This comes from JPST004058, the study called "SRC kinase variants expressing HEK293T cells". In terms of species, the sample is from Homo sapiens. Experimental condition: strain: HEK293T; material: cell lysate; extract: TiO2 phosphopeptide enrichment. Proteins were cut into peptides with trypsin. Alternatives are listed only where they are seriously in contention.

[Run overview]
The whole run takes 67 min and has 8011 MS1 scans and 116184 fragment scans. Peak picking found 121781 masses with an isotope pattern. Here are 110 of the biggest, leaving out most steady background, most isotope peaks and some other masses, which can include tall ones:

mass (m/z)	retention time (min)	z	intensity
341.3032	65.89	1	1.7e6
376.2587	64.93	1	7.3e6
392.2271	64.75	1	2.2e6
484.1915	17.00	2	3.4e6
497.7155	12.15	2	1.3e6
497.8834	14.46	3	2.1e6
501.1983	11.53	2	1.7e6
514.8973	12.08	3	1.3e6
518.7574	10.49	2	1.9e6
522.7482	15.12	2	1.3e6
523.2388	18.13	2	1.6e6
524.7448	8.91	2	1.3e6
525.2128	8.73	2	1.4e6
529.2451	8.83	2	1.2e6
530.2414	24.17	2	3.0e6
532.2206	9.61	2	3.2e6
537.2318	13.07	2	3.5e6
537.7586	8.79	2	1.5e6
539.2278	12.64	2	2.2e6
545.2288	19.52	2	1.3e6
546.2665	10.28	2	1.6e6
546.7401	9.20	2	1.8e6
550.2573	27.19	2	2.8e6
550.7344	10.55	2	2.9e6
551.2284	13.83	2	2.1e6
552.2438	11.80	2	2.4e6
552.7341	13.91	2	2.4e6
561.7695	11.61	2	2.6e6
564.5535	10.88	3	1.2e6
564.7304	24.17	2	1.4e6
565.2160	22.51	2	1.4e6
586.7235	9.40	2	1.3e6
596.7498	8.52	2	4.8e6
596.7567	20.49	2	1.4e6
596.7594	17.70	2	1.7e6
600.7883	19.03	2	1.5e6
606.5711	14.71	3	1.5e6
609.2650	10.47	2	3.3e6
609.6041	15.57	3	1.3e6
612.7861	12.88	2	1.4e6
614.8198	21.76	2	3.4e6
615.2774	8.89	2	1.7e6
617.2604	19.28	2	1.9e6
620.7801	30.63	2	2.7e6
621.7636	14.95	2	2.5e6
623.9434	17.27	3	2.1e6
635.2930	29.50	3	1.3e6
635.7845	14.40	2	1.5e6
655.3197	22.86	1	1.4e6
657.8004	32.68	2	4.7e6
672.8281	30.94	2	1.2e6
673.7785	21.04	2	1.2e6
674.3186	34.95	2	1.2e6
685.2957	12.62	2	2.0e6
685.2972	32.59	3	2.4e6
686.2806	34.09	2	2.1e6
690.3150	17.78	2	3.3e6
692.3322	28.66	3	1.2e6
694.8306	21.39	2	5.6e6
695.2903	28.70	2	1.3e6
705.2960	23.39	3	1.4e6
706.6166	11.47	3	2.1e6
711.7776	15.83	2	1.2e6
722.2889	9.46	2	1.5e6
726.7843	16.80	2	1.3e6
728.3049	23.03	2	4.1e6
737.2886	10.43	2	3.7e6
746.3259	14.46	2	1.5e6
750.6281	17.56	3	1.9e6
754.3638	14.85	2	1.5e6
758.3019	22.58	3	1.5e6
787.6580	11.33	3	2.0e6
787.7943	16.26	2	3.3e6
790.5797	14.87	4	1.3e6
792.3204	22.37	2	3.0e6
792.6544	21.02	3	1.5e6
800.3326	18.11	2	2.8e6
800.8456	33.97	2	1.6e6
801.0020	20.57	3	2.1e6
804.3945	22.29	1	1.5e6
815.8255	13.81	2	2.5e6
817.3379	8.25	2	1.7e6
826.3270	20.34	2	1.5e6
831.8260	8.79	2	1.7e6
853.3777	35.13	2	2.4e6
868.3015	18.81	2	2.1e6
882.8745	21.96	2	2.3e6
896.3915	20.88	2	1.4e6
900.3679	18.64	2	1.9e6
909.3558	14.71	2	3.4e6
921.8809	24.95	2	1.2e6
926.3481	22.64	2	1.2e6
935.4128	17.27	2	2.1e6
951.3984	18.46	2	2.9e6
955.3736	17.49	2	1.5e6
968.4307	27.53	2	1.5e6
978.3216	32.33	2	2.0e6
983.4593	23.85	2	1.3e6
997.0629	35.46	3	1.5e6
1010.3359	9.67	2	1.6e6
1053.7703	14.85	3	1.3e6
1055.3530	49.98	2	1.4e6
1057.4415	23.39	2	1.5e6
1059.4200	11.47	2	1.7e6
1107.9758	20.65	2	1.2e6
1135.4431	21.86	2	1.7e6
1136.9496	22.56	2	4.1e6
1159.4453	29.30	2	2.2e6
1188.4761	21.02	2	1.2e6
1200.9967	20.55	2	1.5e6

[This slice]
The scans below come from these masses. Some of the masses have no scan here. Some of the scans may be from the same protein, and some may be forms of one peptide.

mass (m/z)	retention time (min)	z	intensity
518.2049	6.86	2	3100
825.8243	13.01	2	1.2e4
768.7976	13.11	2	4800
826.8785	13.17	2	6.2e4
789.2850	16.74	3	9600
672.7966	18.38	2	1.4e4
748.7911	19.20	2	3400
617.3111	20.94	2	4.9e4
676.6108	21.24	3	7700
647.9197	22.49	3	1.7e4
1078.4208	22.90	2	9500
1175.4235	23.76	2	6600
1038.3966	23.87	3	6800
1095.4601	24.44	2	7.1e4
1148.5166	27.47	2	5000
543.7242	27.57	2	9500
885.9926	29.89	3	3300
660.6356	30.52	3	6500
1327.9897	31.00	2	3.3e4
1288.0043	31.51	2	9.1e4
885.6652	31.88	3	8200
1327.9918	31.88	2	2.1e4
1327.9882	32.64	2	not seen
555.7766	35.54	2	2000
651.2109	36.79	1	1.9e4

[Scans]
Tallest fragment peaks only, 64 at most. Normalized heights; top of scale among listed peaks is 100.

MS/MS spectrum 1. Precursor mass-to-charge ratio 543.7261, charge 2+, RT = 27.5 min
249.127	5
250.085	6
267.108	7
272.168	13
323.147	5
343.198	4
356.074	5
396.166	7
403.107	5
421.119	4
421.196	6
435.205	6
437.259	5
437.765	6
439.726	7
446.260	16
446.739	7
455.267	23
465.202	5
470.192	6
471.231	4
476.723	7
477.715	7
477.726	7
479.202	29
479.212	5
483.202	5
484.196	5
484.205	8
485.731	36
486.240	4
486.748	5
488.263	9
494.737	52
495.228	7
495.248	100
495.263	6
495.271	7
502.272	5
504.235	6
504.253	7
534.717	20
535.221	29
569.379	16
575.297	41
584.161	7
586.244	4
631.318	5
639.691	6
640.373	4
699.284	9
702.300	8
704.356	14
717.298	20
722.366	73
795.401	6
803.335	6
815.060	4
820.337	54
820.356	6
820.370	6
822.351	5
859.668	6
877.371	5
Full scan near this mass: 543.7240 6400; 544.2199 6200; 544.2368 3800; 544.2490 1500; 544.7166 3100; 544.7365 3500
Identified fragments: 272.168 is y(2), 586.244 is y(4), 820.337 is y(6), 479.202 is y(7)²⁺, 267.108 is b(2), 488.263 is y(4)-H3PO4, 575.297 is y(5)-H3PO4, 722.366 is y(6)-H3PO4, 470.192 is y(7)-H2O²⁺, 396.166 is b(3)-H2O, 483.202 is b(4)-H2O, 717.298 is b(6)-H3PO4, 494.737 is precursor-H3PO4²⁺, 534.717 is precursor-H2O²⁺
Possible identities:
1. EHFSFS[Phospho]PR (prob. 0.95)

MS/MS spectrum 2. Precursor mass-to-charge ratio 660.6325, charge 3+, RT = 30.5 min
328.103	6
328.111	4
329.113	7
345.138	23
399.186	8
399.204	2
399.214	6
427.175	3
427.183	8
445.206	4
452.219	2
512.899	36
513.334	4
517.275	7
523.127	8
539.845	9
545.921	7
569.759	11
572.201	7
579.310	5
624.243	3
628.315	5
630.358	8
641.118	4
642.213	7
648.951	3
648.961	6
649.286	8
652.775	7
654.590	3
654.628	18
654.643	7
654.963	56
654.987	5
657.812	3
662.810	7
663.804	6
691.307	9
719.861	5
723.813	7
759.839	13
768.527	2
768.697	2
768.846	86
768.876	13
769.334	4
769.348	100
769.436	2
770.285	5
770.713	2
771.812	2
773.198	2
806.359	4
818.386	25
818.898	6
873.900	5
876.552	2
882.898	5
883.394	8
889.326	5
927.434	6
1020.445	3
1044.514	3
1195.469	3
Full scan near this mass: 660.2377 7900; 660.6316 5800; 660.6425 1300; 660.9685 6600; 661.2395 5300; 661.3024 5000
Identified fragments: 517.275 is y(4), 630.358 is y(5), 569.759 is y(8)²⁺, 662.810 is y(10)²⁺, 768.846 is y(12)²⁺, 818.386 is y(13)²⁺, 545.921 is y(13)³⁺, 882.898 is y(14)²⁺, 345.138 is b(3), 759.839 is y(12)-H2O²⁺, 873.900 is y(14)-H2O²⁺, 328.111 is b(3)-NH3, 427.183 is b(4)-NH3, 1195.469 is b(10)-H2O, 723.813 is b(12)-NH3²⁺, 654.628 is precursor-H2O³⁺, 654.963 is precursor-NH3³⁺, 399.186 is int(VPDS), 769.348 is y(12)²⁺ M+1, 883.394 is y(14)²⁺ M+1
Possible identities:
1. QSEVPDSVY[Phospho]QHLVQDR (prob. 0.85)

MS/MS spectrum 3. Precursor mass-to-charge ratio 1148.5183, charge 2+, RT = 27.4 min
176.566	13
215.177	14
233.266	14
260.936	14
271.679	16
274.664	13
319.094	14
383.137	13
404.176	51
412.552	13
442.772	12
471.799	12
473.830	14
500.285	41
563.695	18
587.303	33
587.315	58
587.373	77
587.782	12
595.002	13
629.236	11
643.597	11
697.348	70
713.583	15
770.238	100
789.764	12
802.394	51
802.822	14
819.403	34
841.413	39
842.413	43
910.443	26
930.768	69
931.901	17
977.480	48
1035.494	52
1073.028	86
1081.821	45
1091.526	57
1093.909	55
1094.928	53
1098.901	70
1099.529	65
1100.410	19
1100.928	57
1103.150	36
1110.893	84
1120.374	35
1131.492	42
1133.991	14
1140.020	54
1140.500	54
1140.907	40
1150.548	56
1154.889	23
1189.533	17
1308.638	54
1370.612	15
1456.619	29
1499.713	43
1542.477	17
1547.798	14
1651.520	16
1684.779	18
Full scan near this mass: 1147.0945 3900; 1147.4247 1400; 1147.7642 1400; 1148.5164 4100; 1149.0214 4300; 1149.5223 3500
Identified fragments: 500.285 is y(4), 587.315 is y(5), 819.403 is y(7), 977.480 is y(9), 841.413 is b(7), 587.782 is y(11)-NH3²⁺, 1035.494 is y(19)-H3PO4²⁺, 910.443 is b(8)-H3PO4, 1308.638 is b(12)-H3PO4, 1099.529 is precursor-H3PO4²⁺, 1140.020 is precursor-NH3²⁺, 842.413 is b(7) M+1
Possible identities:
1. QQTQQVQS[Phospho]PVDSATMSPVER (prob. 0.85)

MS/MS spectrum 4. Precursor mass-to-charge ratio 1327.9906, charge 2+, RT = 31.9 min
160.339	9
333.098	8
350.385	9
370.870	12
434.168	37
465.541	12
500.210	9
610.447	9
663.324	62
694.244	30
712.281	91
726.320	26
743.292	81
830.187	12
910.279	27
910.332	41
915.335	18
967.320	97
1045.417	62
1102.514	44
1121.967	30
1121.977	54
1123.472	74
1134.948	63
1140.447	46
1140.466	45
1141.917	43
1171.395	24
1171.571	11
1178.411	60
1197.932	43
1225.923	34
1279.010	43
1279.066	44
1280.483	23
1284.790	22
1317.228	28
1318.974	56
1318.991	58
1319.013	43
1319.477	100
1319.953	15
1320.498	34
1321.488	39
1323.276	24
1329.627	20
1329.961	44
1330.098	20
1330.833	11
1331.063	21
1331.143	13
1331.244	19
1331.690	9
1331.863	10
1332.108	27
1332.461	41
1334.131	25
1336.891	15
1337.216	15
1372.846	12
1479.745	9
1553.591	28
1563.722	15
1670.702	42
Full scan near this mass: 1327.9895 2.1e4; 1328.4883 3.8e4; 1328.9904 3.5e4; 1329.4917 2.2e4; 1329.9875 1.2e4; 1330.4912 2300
Identified fragments: 743.292 is y(7), 910.279 is y(8), 967.320 is y(9), 1171.395 is y(11), 1225.923 is y(26)²⁺, 434.168 is b(5), 1045.417 is b(11), 694.244 is b(7)-NH3, 1279.010 is precursor-H3PO4²⁺, 1318.991 is precursor-H2O²⁺, 1319.477 is precursor-NH3²⁺
Possible identities:
1. GFGDGYNGYGGGPGGGNFGGS[Phospho]PGY[Phospho]GGGR (prob. 0.90)

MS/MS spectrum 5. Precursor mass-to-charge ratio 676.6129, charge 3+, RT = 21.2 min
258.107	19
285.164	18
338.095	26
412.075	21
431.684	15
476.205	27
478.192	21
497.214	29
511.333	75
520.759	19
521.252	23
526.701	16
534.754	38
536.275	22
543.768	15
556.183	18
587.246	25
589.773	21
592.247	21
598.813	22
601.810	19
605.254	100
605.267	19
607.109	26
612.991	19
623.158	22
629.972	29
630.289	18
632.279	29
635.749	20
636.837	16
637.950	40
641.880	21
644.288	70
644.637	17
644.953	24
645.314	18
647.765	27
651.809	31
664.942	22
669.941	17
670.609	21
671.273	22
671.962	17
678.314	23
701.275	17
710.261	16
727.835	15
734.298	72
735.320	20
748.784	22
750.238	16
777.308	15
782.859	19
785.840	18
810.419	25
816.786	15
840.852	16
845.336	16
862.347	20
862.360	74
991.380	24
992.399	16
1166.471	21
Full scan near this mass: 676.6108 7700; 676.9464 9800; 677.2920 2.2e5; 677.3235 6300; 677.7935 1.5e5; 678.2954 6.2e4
Identified fragments: 476.205 is y(4), 605.254 is y(5), 734.298 is y(6), 862.347 is y(7), 431.684 is y(7)²⁺, 991.380 is y(8), 285.164 is b(2), 511.333 is b(4), 1166.471 is b(9), 647.765 is b(10)²⁺, 587.246 is y(5)-H2O, 845.336 is y(7)-NH3, 710.261 is y(12)-H3PO4²⁺, 750.238 is y(12)-H2O²⁺, 810.419 is b(7)-H3PO4, 534.754 is b(9)-H3PO4²⁺, 727.835 is b(12)-H3PO4²⁺, 670.609 is precursor-H2O³⁺, 412.075 is int(S[Phospho]DE)
Possible identities:
1. RQLLDS[Phospho]DEEQEEDEGR (prob. 0.99)

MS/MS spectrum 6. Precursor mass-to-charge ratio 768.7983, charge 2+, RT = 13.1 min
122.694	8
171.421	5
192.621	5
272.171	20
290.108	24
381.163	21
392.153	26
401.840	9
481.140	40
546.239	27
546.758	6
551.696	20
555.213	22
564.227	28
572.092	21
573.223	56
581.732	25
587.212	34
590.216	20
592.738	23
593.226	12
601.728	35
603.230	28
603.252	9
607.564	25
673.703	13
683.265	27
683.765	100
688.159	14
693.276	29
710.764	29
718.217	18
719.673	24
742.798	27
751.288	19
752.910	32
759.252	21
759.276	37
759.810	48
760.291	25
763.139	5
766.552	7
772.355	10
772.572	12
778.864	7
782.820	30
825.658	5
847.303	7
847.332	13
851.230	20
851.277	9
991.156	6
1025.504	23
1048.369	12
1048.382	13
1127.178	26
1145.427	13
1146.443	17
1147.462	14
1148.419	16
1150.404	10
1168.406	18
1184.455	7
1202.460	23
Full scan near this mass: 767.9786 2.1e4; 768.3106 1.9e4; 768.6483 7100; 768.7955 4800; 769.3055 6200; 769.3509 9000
Identified fragments: 847.303 is y(9), 1048.382 is y(12), 1145.427 is y(13), 573.223 is y(13)²⁺, 1202.460 is y(14), 601.728 is y(14)²⁺, 683.265 is y(15)²⁺, 392.153 is b(4), 546.239 is b(6), 603.252 is b(7), 564.227 is y(13)-H2O²⁺, 1184.455 is y(14)-H2O, 592.738 is y(14)-H2O²⁺, 593.226 is y(14)-NH3²⁺, 760.291 is precursor-NH3²⁺
Possible identities:
1. GNYGPGGSGGSGGY[Phospho]GGR (prob. 0.65)

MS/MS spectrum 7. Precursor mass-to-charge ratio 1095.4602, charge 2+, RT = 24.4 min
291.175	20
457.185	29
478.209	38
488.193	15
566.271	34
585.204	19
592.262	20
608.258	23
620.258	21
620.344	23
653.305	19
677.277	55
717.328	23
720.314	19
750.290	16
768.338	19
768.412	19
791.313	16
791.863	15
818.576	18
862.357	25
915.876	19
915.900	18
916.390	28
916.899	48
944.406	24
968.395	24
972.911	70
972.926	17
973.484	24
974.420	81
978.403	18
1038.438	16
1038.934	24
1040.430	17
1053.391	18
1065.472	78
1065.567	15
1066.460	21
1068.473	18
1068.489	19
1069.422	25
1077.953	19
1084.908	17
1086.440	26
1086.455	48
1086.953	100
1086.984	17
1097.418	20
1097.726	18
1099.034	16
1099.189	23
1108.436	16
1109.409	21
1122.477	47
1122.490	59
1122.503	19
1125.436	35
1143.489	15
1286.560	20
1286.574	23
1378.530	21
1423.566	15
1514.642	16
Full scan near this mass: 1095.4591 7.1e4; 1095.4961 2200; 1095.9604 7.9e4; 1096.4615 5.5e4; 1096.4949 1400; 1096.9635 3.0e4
Identified fragments: 566.271 is y(6), 653.305 is y(7), 1065.472 is y(13), 1122.490 is y(14), 915.900 is y(21)²⁺, 944.406 is y(22)²⁺, 972.911 is y(23)²⁺, 1038.438 is y(24)²⁺, 457.185 is b(5), 620.258 is b(6), 677.277 is b(7), 791.313 is b(9), 1125.436 is b(12), 1423.566 is b(16), 720.314 is y(17)-NH3²⁺, 1108.436 is b(12)-NH3, 1086.455 is precursor-H2O²⁺, 1086.953 is precursor-NH3²⁺, 1038.934 is y(24)²⁺ M+1
Possible identities:
1. NMGGPYGGGNYGPGGSGGSGGYGGR (prob. 0.99)

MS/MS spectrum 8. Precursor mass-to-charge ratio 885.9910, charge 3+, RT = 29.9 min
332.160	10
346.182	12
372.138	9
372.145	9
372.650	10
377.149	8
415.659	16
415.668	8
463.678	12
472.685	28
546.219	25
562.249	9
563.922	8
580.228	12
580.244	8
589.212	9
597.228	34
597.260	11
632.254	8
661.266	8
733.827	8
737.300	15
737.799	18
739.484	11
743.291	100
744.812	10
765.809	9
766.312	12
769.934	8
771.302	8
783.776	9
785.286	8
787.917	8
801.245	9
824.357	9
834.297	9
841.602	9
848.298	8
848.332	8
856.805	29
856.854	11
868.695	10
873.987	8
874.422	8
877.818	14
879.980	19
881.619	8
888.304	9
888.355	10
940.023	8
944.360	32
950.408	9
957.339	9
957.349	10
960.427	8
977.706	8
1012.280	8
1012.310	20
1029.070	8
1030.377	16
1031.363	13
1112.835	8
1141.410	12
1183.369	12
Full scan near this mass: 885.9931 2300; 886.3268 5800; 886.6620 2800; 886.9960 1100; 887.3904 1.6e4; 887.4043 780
Identified fragments: 346.182 is y(4), 589.212 is y(5), 743.291 is y(7), 372.145 is y(7)²⁺, 415.659 is y(8)²⁺, 944.360 is y(10), 472.685 is y(10)²⁺, 546.219 is y(11)²⁺, 737.300 is y(16)²⁺, 765.809 is y(17)²⁺, 1030.377 is y(22)²⁺, 377.149 is b(4), 597.228 is b(6), 1012.310 is b(9), 1183.369 is b(12), 463.678 is y(10)-H2O²⁺, 879.980 is precursor-H2O³⁺, 737.799 is y(16)²⁺ M+1, 766.312 is y(17)²⁺ M+1
Possible identities:
1. GFGDGYN[Deamidated]GY[Phospho]GGGPGGGNFGGSPGY[Phospho]GGGR (prob. 0.90)

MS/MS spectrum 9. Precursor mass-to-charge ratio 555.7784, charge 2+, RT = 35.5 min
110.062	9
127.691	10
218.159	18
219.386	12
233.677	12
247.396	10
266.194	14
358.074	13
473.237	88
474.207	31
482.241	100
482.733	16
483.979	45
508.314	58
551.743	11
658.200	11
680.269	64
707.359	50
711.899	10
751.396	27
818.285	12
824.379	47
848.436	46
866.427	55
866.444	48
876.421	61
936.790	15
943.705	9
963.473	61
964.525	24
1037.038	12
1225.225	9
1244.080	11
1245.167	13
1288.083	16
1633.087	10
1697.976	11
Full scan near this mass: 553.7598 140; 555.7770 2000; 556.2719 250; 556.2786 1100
Identified fragments: 508.314 is y(4), 751.396 is y(6), 866.427 is y(7), 963.473 is y(8), 482.241 is y(8)²⁺, 473.237 is y(8)-H2O²⁺
Possible identities:
1. FPDENFTLK (prob. 0.85)

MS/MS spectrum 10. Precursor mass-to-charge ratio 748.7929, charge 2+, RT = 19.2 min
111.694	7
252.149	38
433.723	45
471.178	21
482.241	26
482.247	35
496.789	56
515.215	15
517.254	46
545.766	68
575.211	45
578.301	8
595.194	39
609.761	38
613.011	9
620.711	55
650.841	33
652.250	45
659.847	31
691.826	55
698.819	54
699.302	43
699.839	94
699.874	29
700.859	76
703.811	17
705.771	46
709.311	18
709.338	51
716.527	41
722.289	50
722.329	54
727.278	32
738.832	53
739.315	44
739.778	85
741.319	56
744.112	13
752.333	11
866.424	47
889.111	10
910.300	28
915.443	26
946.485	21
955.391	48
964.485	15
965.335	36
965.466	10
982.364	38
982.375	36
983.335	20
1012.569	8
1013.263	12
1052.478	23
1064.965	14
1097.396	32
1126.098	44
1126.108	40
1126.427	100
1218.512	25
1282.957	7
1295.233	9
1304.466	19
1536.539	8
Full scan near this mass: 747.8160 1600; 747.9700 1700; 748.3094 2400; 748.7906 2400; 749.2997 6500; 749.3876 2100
Identified fragments: 652.250 is y(4), 982.364 is y(7), 1097.396 is y(8), 515.215 is b(5), 965.335 is y(7)-NH3, 1304.466 is b(11)-H2O, 739.778 is precursor-H2O²⁺
Possible identities:
1. SPSQDNTDSY[Phospho]FR (prob. 0.90)

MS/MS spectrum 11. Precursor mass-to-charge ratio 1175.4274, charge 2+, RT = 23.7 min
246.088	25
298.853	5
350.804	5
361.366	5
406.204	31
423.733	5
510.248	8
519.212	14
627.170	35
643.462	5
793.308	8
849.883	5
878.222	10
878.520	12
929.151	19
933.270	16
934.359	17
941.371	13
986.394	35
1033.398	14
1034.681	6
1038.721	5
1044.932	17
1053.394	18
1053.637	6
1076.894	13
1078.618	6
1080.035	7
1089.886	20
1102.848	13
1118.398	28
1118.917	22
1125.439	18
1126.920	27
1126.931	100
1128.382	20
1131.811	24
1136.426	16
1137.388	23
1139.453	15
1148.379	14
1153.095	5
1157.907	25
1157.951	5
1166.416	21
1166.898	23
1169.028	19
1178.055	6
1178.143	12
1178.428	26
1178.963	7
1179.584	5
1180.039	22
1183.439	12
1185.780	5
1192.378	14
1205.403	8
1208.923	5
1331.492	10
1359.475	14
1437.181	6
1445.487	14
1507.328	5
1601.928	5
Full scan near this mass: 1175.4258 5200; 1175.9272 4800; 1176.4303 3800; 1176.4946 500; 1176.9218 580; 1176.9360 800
Identified fragments: 1445.487 is y(15), 1118.398 is y(24)²⁺, 246.088 is b(2), 1148.379 is b(11), 1205.403 is b(12), 1359.475 is b(14), 1166.416 is precursor-H2O²⁺, 1166.898 is precursor-NH3²⁺
Possible identities:
1. NMGGPYGGGNY[Phospho]GPGGSGGSGGY[Phospho]GGR (prob. 0.55)
2. NMGGPYGGGNY[Phospho]GPGGSGGS[Phospho]GGYGGR (prob. 0.15)
3. NMGGPYGGGNY[Phospho]GPGGS[Phospho]GGSGGYGGR (prob. 0.15)

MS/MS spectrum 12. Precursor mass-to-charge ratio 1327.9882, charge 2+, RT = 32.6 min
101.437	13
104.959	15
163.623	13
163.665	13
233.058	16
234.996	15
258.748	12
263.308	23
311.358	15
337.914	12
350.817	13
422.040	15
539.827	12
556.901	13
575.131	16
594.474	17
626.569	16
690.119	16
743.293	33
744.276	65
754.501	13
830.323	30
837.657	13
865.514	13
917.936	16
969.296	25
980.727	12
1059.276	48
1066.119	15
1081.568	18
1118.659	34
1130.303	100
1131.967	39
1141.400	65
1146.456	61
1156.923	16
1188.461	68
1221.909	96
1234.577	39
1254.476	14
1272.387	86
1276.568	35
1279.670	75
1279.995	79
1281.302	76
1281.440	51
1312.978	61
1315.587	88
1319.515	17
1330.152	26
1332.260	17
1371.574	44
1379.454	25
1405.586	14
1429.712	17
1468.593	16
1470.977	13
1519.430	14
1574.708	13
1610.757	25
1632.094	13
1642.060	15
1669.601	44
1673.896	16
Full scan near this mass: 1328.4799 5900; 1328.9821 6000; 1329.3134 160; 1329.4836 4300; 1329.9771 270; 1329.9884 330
Identified fragments: 743.293 is y(7), 830.323 is y(8), 1319.515 is y(14), 1188.461 is y(12)-NH3
Possible identities:
1. GFGDGY[Phospho]NGYGGGPGGGNFGGSPGY[Phospho]GGGR (prob. 0.45)
2. GFGDGYNGY[Phospho]GGGPGGGNFGGSPGY[Phospho]GGGR (prob. 0.15)

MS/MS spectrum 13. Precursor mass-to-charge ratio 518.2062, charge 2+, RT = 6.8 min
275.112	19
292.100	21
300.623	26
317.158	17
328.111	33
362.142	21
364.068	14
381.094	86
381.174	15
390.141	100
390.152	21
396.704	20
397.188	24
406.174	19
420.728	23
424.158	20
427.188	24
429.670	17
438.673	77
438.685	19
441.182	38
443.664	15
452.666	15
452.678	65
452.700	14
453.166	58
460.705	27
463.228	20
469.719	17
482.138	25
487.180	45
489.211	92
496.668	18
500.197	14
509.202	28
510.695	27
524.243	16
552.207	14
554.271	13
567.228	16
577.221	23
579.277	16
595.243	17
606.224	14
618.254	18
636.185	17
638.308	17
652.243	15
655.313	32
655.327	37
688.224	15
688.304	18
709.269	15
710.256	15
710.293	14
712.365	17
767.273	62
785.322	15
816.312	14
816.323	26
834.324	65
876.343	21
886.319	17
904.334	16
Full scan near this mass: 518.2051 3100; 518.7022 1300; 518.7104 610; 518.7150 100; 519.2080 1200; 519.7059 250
Identified fragments: 441.182 is y(4), 554.271 is y(5), 655.313 is y(6), 381.094 is b(2), 482.138 is b(3), 709.269 is b(5), 424.158 is y(4)-NH3, 577.221 is b(4)-H2O, 886.319 is b(7)-NH3, 443.664 is b(7)-NH3²⁺, 509.202 is precursor-H2O²⁺
Possible identities:
1. Y[Phospho]HTINGHN (prob. 0.98)

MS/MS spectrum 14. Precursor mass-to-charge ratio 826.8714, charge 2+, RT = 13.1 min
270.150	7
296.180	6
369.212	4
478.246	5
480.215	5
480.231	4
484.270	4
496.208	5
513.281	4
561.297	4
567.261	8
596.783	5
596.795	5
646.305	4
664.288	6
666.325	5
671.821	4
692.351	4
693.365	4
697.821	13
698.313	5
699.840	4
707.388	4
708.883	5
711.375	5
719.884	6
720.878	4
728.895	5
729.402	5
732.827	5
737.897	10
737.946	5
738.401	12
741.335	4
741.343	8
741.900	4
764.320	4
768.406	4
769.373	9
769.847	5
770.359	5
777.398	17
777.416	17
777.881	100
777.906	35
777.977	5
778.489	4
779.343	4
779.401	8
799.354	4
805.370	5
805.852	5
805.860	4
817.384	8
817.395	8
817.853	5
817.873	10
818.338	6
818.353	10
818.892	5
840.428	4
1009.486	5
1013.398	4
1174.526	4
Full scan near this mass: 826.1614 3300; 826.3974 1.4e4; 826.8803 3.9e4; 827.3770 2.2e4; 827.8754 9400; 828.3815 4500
Identified fragments: 513.281 is y(5), 711.375 is y(7), 480.215 is b(3), 664.288 is b(5), 693.365 is y(7)-H2O, 699.840 is y(13)-H3PO4²⁺, 296.180 is b(2)-NH3, 777.881 is precursor-H3PO4²⁺, 817.873 is precursor-H2O²⁺, 818.353 is precursor-NH3²⁺
Possible identities:
1. RRS[Phospho]PSPT[Phospho]PTPGPSR (prob. 0.40)
2. RRSPS[Phospho]PT[Phospho]PTPGPSR (prob. 0.30)
3. RRS[Phospho]PSPTPT[Phospho]PGPSR (prob. 0.05)

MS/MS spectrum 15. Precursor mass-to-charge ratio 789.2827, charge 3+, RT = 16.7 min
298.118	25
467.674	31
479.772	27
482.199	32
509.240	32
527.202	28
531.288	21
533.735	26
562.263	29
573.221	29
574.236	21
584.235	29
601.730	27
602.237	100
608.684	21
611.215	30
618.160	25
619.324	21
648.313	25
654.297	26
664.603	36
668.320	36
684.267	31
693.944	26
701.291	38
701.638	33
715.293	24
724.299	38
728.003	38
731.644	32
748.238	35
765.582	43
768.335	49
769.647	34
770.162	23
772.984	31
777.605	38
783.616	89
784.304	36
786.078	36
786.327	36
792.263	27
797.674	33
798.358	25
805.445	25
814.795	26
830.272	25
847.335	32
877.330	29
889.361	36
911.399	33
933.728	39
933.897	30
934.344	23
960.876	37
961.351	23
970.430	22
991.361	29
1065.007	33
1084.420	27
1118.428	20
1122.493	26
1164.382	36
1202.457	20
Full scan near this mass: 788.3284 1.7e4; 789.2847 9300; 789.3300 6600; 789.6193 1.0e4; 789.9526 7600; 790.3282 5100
Identified fragments: 934.344 is y(10), 467.674 is y(10)²⁺, 991.361 is y(11), 573.221 is y(13)²⁺, 1202.457 is y(14), 601.730 is y(14)²⁺, 1164.382 is b(11)
Possible identities:
1. NM[Oxidation]GGPYGGGNY[Phospho]GPGGSGGS[Phospho]GGYGGR (prob. 0.15)
2. NM[Oxidation]GGPYGGGNY[Phospho]GPGGSGGSGGY[Phospho]GGR (prob. 0.15)
3. NM[Oxidation]GGPY[Phospho]GGGNYGPGGSGGS[Phospho]GGYGGR (prob. 0.15)
4. NM[Oxidation]GGPY[Phospho]GGGNYGPGGSGGSGGY[Phospho]GGR (prob. 0.15)

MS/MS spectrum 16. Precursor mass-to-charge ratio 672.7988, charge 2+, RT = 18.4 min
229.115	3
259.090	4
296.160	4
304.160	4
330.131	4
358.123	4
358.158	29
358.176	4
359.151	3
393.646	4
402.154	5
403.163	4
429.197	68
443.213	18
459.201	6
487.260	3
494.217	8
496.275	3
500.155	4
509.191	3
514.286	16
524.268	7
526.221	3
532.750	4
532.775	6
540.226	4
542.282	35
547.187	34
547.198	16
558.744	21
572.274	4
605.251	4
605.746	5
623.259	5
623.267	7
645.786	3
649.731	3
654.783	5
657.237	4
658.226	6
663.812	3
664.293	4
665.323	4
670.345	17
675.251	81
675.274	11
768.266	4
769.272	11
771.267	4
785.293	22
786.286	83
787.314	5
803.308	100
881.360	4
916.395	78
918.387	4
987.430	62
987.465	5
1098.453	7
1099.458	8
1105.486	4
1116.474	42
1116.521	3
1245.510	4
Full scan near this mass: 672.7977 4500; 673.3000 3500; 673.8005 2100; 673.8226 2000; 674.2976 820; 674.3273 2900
Identified fragments: 304.160 is y(2), 547.187 is y(3), 675.251 is y(4), 803.308 is y(5), 402.154 is y(5)²⁺, 916.395 is y(6), 987.430 is y(7), 494.217 is y(7)²⁺, 1116.474 is y(8), 558.744 is y(8)²⁺, 1245.510 is y(9), 623.259 is y(9)²⁺, 229.115 is b(2), 358.158 is b(3), 429.197 is b(4), 542.282 is b(5), 670.345 is b(6), 657.237 is y(4)-H2O, 658.226 is y(4)-NH3, 785.293 is y(5)-H2O, 786.286 is y(5)-NH3, 393.646 is y(5)-NH3²⁺, 1098.453 is y(8)-H2O, 1099.458 is y(8)-NH3, 524.268 is b(5)-H2O, 514.286 is a(5), 664.293 is precursor-NH3²⁺, 259.090 is int(EE), 330.131 is int(EEA), 443.213 is int(EEAI), 500.155 is int(QQY[Phospho])
Possible identities:
1. VEEAIQQY[Phospho]ER (prob. 0.99)

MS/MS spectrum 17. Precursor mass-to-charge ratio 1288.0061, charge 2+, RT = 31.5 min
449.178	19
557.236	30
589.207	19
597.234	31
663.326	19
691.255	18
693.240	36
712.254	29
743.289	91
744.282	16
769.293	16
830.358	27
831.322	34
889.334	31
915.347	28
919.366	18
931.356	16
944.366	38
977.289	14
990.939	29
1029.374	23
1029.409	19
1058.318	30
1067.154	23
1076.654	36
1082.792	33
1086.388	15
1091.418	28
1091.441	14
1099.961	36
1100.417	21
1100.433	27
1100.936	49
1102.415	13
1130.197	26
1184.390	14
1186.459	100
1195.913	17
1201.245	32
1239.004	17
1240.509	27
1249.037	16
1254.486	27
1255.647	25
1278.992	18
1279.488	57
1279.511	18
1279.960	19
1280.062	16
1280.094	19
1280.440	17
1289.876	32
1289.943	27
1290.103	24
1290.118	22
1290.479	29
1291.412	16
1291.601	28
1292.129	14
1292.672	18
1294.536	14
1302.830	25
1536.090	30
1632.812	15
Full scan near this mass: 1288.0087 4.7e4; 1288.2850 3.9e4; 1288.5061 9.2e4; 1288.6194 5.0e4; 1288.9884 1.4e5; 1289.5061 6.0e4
Identified fragments: 663.326 is y(7), 944.366 is y(10), 1091.441 is y(11), 1099.961 is y(24)²⁺, 597.234 is b(6), 931.356 is b(9), 1102.415 is b(12), 1091.418 is y(24)-NH3²⁺, 1239.004 is precursor-H3PO4²⁺, 1278.992 is precursor-H2O²⁺, 1279.488 is precursor-NH3²⁺
Possible identities:
1. GFGDGYNGYGGGPGGGNFGGS[Phospho]PGYGGGR (prob. 0.30)
2. GFGDGYNGYGGGPGGGNFGGSPGY[Phospho]GGGR (prob. 0.30)

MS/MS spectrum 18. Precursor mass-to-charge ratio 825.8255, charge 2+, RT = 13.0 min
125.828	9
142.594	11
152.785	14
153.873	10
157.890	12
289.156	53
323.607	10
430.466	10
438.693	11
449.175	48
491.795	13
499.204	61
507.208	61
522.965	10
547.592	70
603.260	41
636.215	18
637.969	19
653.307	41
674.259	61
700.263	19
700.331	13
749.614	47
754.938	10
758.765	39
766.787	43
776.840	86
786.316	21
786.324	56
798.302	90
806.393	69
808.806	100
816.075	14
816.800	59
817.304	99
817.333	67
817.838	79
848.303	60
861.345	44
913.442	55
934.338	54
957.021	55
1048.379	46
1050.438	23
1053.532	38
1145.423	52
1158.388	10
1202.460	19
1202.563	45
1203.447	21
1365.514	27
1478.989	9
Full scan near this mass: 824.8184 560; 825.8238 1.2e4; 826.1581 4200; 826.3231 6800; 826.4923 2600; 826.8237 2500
Identified fragments: 289.156 is y(3), 934.338 is y(10), 1048.379 is y(12), 1145.423 is y(13), 1202.460 is y(14), 1365.514 is y(15), 449.175 is b(5), 861.345 is b(11), 674.259 is y(15)-H2O²⁺, 700.263 is b(9)-NH3, 786.316 is b(10)-H2O, 816.800 is precursor-H2O²⁺, 817.304 is precursor-NH3²⁺
Possible identities:
1. GGGNYGPGGSGGSGGY[Phospho]GGR (prob. 0.80)

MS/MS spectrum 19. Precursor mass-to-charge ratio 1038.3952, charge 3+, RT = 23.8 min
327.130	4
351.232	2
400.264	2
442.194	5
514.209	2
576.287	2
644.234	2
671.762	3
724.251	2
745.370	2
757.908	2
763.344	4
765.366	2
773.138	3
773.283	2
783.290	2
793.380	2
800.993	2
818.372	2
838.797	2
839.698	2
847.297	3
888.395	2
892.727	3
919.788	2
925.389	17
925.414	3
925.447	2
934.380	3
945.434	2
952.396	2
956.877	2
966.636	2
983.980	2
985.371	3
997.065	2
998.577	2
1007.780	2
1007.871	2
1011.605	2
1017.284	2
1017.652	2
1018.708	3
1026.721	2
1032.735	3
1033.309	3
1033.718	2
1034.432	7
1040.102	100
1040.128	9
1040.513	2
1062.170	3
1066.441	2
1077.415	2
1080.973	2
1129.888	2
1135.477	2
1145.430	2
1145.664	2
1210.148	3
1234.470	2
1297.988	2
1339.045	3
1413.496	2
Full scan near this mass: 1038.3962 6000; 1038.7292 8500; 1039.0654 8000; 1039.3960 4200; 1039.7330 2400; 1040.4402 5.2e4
Identified fragments: 847.297 is y(9), 1145.430 is y(13), 763.344 is b(8), 1066.441 is b(11), 1234.470 is b(27)²⁺, 1032.735 is precursor-NH3³⁺
Possible identities:
1. SGNFGGSRN[Deamidated]MGGPY[Phospho]GGGNYGPGGSGGSGGY[Phospho]GGR (prob. 0.25)
2. SGN[Deamidated]FGGSRNMGGPY[Phospho]GGGNYGPGGSGGSGGY[Phospho]GGR (prob. 0.10)
3. SGNFGGSRNMGGPY[Phospho]GGGN[Deamidated]YGPGGSGGSGGY[Phospho]GGR (prob. 0.05)

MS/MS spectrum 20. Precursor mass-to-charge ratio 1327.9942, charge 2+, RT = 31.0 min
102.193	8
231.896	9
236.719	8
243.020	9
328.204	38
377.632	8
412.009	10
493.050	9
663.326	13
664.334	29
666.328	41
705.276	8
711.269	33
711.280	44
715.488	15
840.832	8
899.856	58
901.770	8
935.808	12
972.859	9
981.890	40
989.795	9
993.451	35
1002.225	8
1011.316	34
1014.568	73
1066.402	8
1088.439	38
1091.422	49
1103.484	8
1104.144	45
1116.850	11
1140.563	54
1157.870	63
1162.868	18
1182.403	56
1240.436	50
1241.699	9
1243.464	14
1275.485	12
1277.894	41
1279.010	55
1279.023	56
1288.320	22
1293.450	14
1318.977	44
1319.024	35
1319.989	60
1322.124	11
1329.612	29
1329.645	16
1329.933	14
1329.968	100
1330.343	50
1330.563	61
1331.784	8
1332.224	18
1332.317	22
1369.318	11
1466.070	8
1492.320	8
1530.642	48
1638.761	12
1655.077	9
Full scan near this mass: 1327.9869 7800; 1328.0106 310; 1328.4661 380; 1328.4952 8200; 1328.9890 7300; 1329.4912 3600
Identified fragments: 663.326 is y(7), 1091.422 is y(11), 1530.642 is y(17), 972.859 is y(21)²⁺, 711.269 is b(7), 1011.316 is b(9), 1182.403 is b(12), 993.451 is y(11)-H3PO4, 1279.010 is precursor-H3PO4²⁺, 1318.977 is precursor-H2O²⁺
Possible identities:
1. GFGDGYNGY[Phospho]GGGPGGGNFGGS[Phospho]PGYGGGR (prob. 0.50)
2. GFGDGY[Phospho]NGYGGGPGGGNFGGS[Phospho]PGYGGGR (prob. 0.10)

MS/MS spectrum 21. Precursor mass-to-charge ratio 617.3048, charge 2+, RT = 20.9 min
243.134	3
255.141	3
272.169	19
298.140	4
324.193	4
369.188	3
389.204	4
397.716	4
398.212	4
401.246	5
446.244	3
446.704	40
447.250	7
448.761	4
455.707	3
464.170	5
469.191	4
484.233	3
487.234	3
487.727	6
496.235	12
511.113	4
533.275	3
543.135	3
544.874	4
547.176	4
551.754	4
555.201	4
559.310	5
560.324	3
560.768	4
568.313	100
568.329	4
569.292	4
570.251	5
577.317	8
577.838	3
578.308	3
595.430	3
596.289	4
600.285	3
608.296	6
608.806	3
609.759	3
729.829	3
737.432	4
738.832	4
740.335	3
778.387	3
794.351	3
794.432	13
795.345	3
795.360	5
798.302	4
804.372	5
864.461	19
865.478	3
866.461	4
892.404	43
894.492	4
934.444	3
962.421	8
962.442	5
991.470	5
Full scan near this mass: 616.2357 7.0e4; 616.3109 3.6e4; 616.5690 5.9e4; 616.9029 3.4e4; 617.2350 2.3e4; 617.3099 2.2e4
Identified fragments: 272.169 is y(2), 795.345 is y(6), 892.404 is y(7), 446.704 is y(7)²⁺, 991.470 is y(8), 496.235 is y(8)²⁺, 560.768 is y(9)²⁺, 243.134 is b(2), 962.442 is b(8), 255.141 is y(2)-NH3, 794.432 is y(7)-H3PO4, 397.716 is y(7)-H3PO4²⁺, 447.250 is y(8)-H3PO4²⁺, 487.234 is y(8)-H2O²⁺, 487.727 is y(8)-NH3²⁺, 551.754 is y(9)-H2O²⁺, 324.193 is b(3)-H2O, 864.461 is b(8)-H3PO4, 568.313 is precursor-H3PO4²⁺, 608.296 is precursor-H2O²⁺, 298.140 is int(PAE)
Possible identities:
1. LEVPAERS[Phospho]PR (prob. 0.99)

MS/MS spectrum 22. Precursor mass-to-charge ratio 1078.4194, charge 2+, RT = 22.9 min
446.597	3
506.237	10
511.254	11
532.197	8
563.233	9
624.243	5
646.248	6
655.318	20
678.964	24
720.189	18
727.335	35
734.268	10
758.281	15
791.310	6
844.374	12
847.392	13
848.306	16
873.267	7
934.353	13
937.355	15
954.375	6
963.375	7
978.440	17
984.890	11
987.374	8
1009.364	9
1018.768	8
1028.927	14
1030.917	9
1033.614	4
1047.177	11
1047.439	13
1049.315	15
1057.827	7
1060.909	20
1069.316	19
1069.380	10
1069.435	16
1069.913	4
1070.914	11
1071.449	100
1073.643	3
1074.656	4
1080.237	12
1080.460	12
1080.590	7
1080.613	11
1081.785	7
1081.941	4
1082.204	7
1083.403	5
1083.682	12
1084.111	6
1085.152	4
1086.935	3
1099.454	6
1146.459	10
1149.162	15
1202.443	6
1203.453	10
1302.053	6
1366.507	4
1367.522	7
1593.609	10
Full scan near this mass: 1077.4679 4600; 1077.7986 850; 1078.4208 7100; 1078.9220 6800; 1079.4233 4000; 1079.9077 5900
Identified fragments: 532.197 is y(4), 934.353 is y(10), 1202.443 is y(14), 1593.609 is y(18), 563.233 is b(6), 791.310 is b(9), 954.375 is b(10), 937.355 is b(10)-NH3, 1069.913 is precursor-NH3²⁺
Possible identities:
1. MGGPYGGGNYGPGGSGGSGGY[Phospho]GGR (prob. 0.35)
2. MGGPYGGGNYGPGGSGGS[Phospho]GGYGGR (prob. 0.15)
3. MGGPYGGGNYGPGGS[Phospho]GGSGGYGGR (prob. 0.05)

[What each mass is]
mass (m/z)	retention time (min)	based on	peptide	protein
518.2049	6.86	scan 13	Y[Phospho]HTINGHN	HNRNPA2B1 (or a close relative)
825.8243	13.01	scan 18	GGGNYGPGGSGGSGGY[Phospho]GGR (uncertain)	HNRNPA2B1, if the peptide is right
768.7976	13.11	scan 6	GNYGPGGSGGSGGY[Phospho]GGR (uncertain)	HNRNPA2B1, if the peptide is right
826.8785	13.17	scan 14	RRS[Phospho]PSPT[Phospho]PTPGPSR (only a guess)	CENPA, if the peptide is right
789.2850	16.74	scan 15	NM[Oxidation]GGPYGGGNY[Phospho]GPGGSGGS[Phospho]GGYGGR (only a guess)	HNRNPA2B1, if the peptide is right
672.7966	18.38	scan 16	VEEAIQQY[Phospho]ER	KIF20B
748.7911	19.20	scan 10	SPSQDNTDSY[Phospho]FR	RASAL2
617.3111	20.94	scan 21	LEVPAERS[Phospho]PR	a variant or close relative of RASAL2
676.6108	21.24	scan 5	RQLLDS[Phospho]DEEQEEDEGR	TIMELESS
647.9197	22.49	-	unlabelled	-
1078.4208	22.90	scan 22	MGGPYGGGNYGPGGSGGSGGY[Phospho]GGR (only a guess)	HNRNPA2B1, if the peptide is right
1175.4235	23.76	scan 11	NMGGPYGGGNY[Phospho]GPGGSGGSGGY[Phospho]GGR (site uncertain)	HNRNPA2B1
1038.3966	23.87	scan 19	SGNFGGSRN[Deamidated]MGGPY[Phospho]GGGNYGPGGSGGSGGY[Phospho]GGR (only a guess)	HNRNPA2B1, if the peptide is right
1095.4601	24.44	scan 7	NMGGPYGGGNYGPGGSGGSGGYGGR	HNRNPA2B1
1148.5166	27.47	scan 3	QQTQQVQS[Phospho]PVDSATMSPVER	RASAL2
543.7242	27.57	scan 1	EHFSFS[Phospho]PR	BAZ2A
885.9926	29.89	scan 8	GFGDGYN[Deamidated]GY[Phospho]GGGPGGGNFGGSPGY[Phospho]GGGR	HNRNPA2B1
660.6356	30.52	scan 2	QSEVPDSVY[Phospho]QHLVQDR	RERE
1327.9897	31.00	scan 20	GFGDGYNGY[Phospho]GGGPGGGNFGGS[Phospho]PGYGGGR (uncertain)	HNRNPA2B1, if the peptide is right
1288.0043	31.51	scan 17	GFGDGYNGYGGGPGGGNFGGS[Phospho]PGYGGGR (only a guess)	HNRNPA2B1, if the peptide is right
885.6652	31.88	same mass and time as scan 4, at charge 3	GFGDGYNGYGGGPGGGNFGGS[Phospho]PGY[Phospho]GGGR	HNRNPA2B1
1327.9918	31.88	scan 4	GFGDGYNGYGGGPGGGNFGGS[Phospho]PGY[Phospho]GGGR	HNRNPA2B1
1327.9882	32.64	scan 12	GFGDGY[Phospho]NGYGGGPGGGNFGGSPGY[Phospho]GGGR (only a guess)	HNRNPA2B1, if the peptide is right
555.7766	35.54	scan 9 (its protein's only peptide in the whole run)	FPDENFTLK	PPIF (rests on one peptide)
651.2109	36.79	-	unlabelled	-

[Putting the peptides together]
- Scans 3, 10 and 21: 3 peptides of Ras GTPase-activating protein nGAP (RASAL2, Q9UJF2) or of its close relatives.
- Scans 4, 7, 8, 11 and 13: 3 peptides of Heterogeneous nuclear ribonucleoproteins A2/B1 (HNRNPA2B1, P22626). These scans cover residues 174-181, 239-266 and 326-350 of its 353 residues. 1 of the peptides could also come from a close relative. Scans 6, 12, 15, 17, 18, 19, 20 and 22 may belong here too.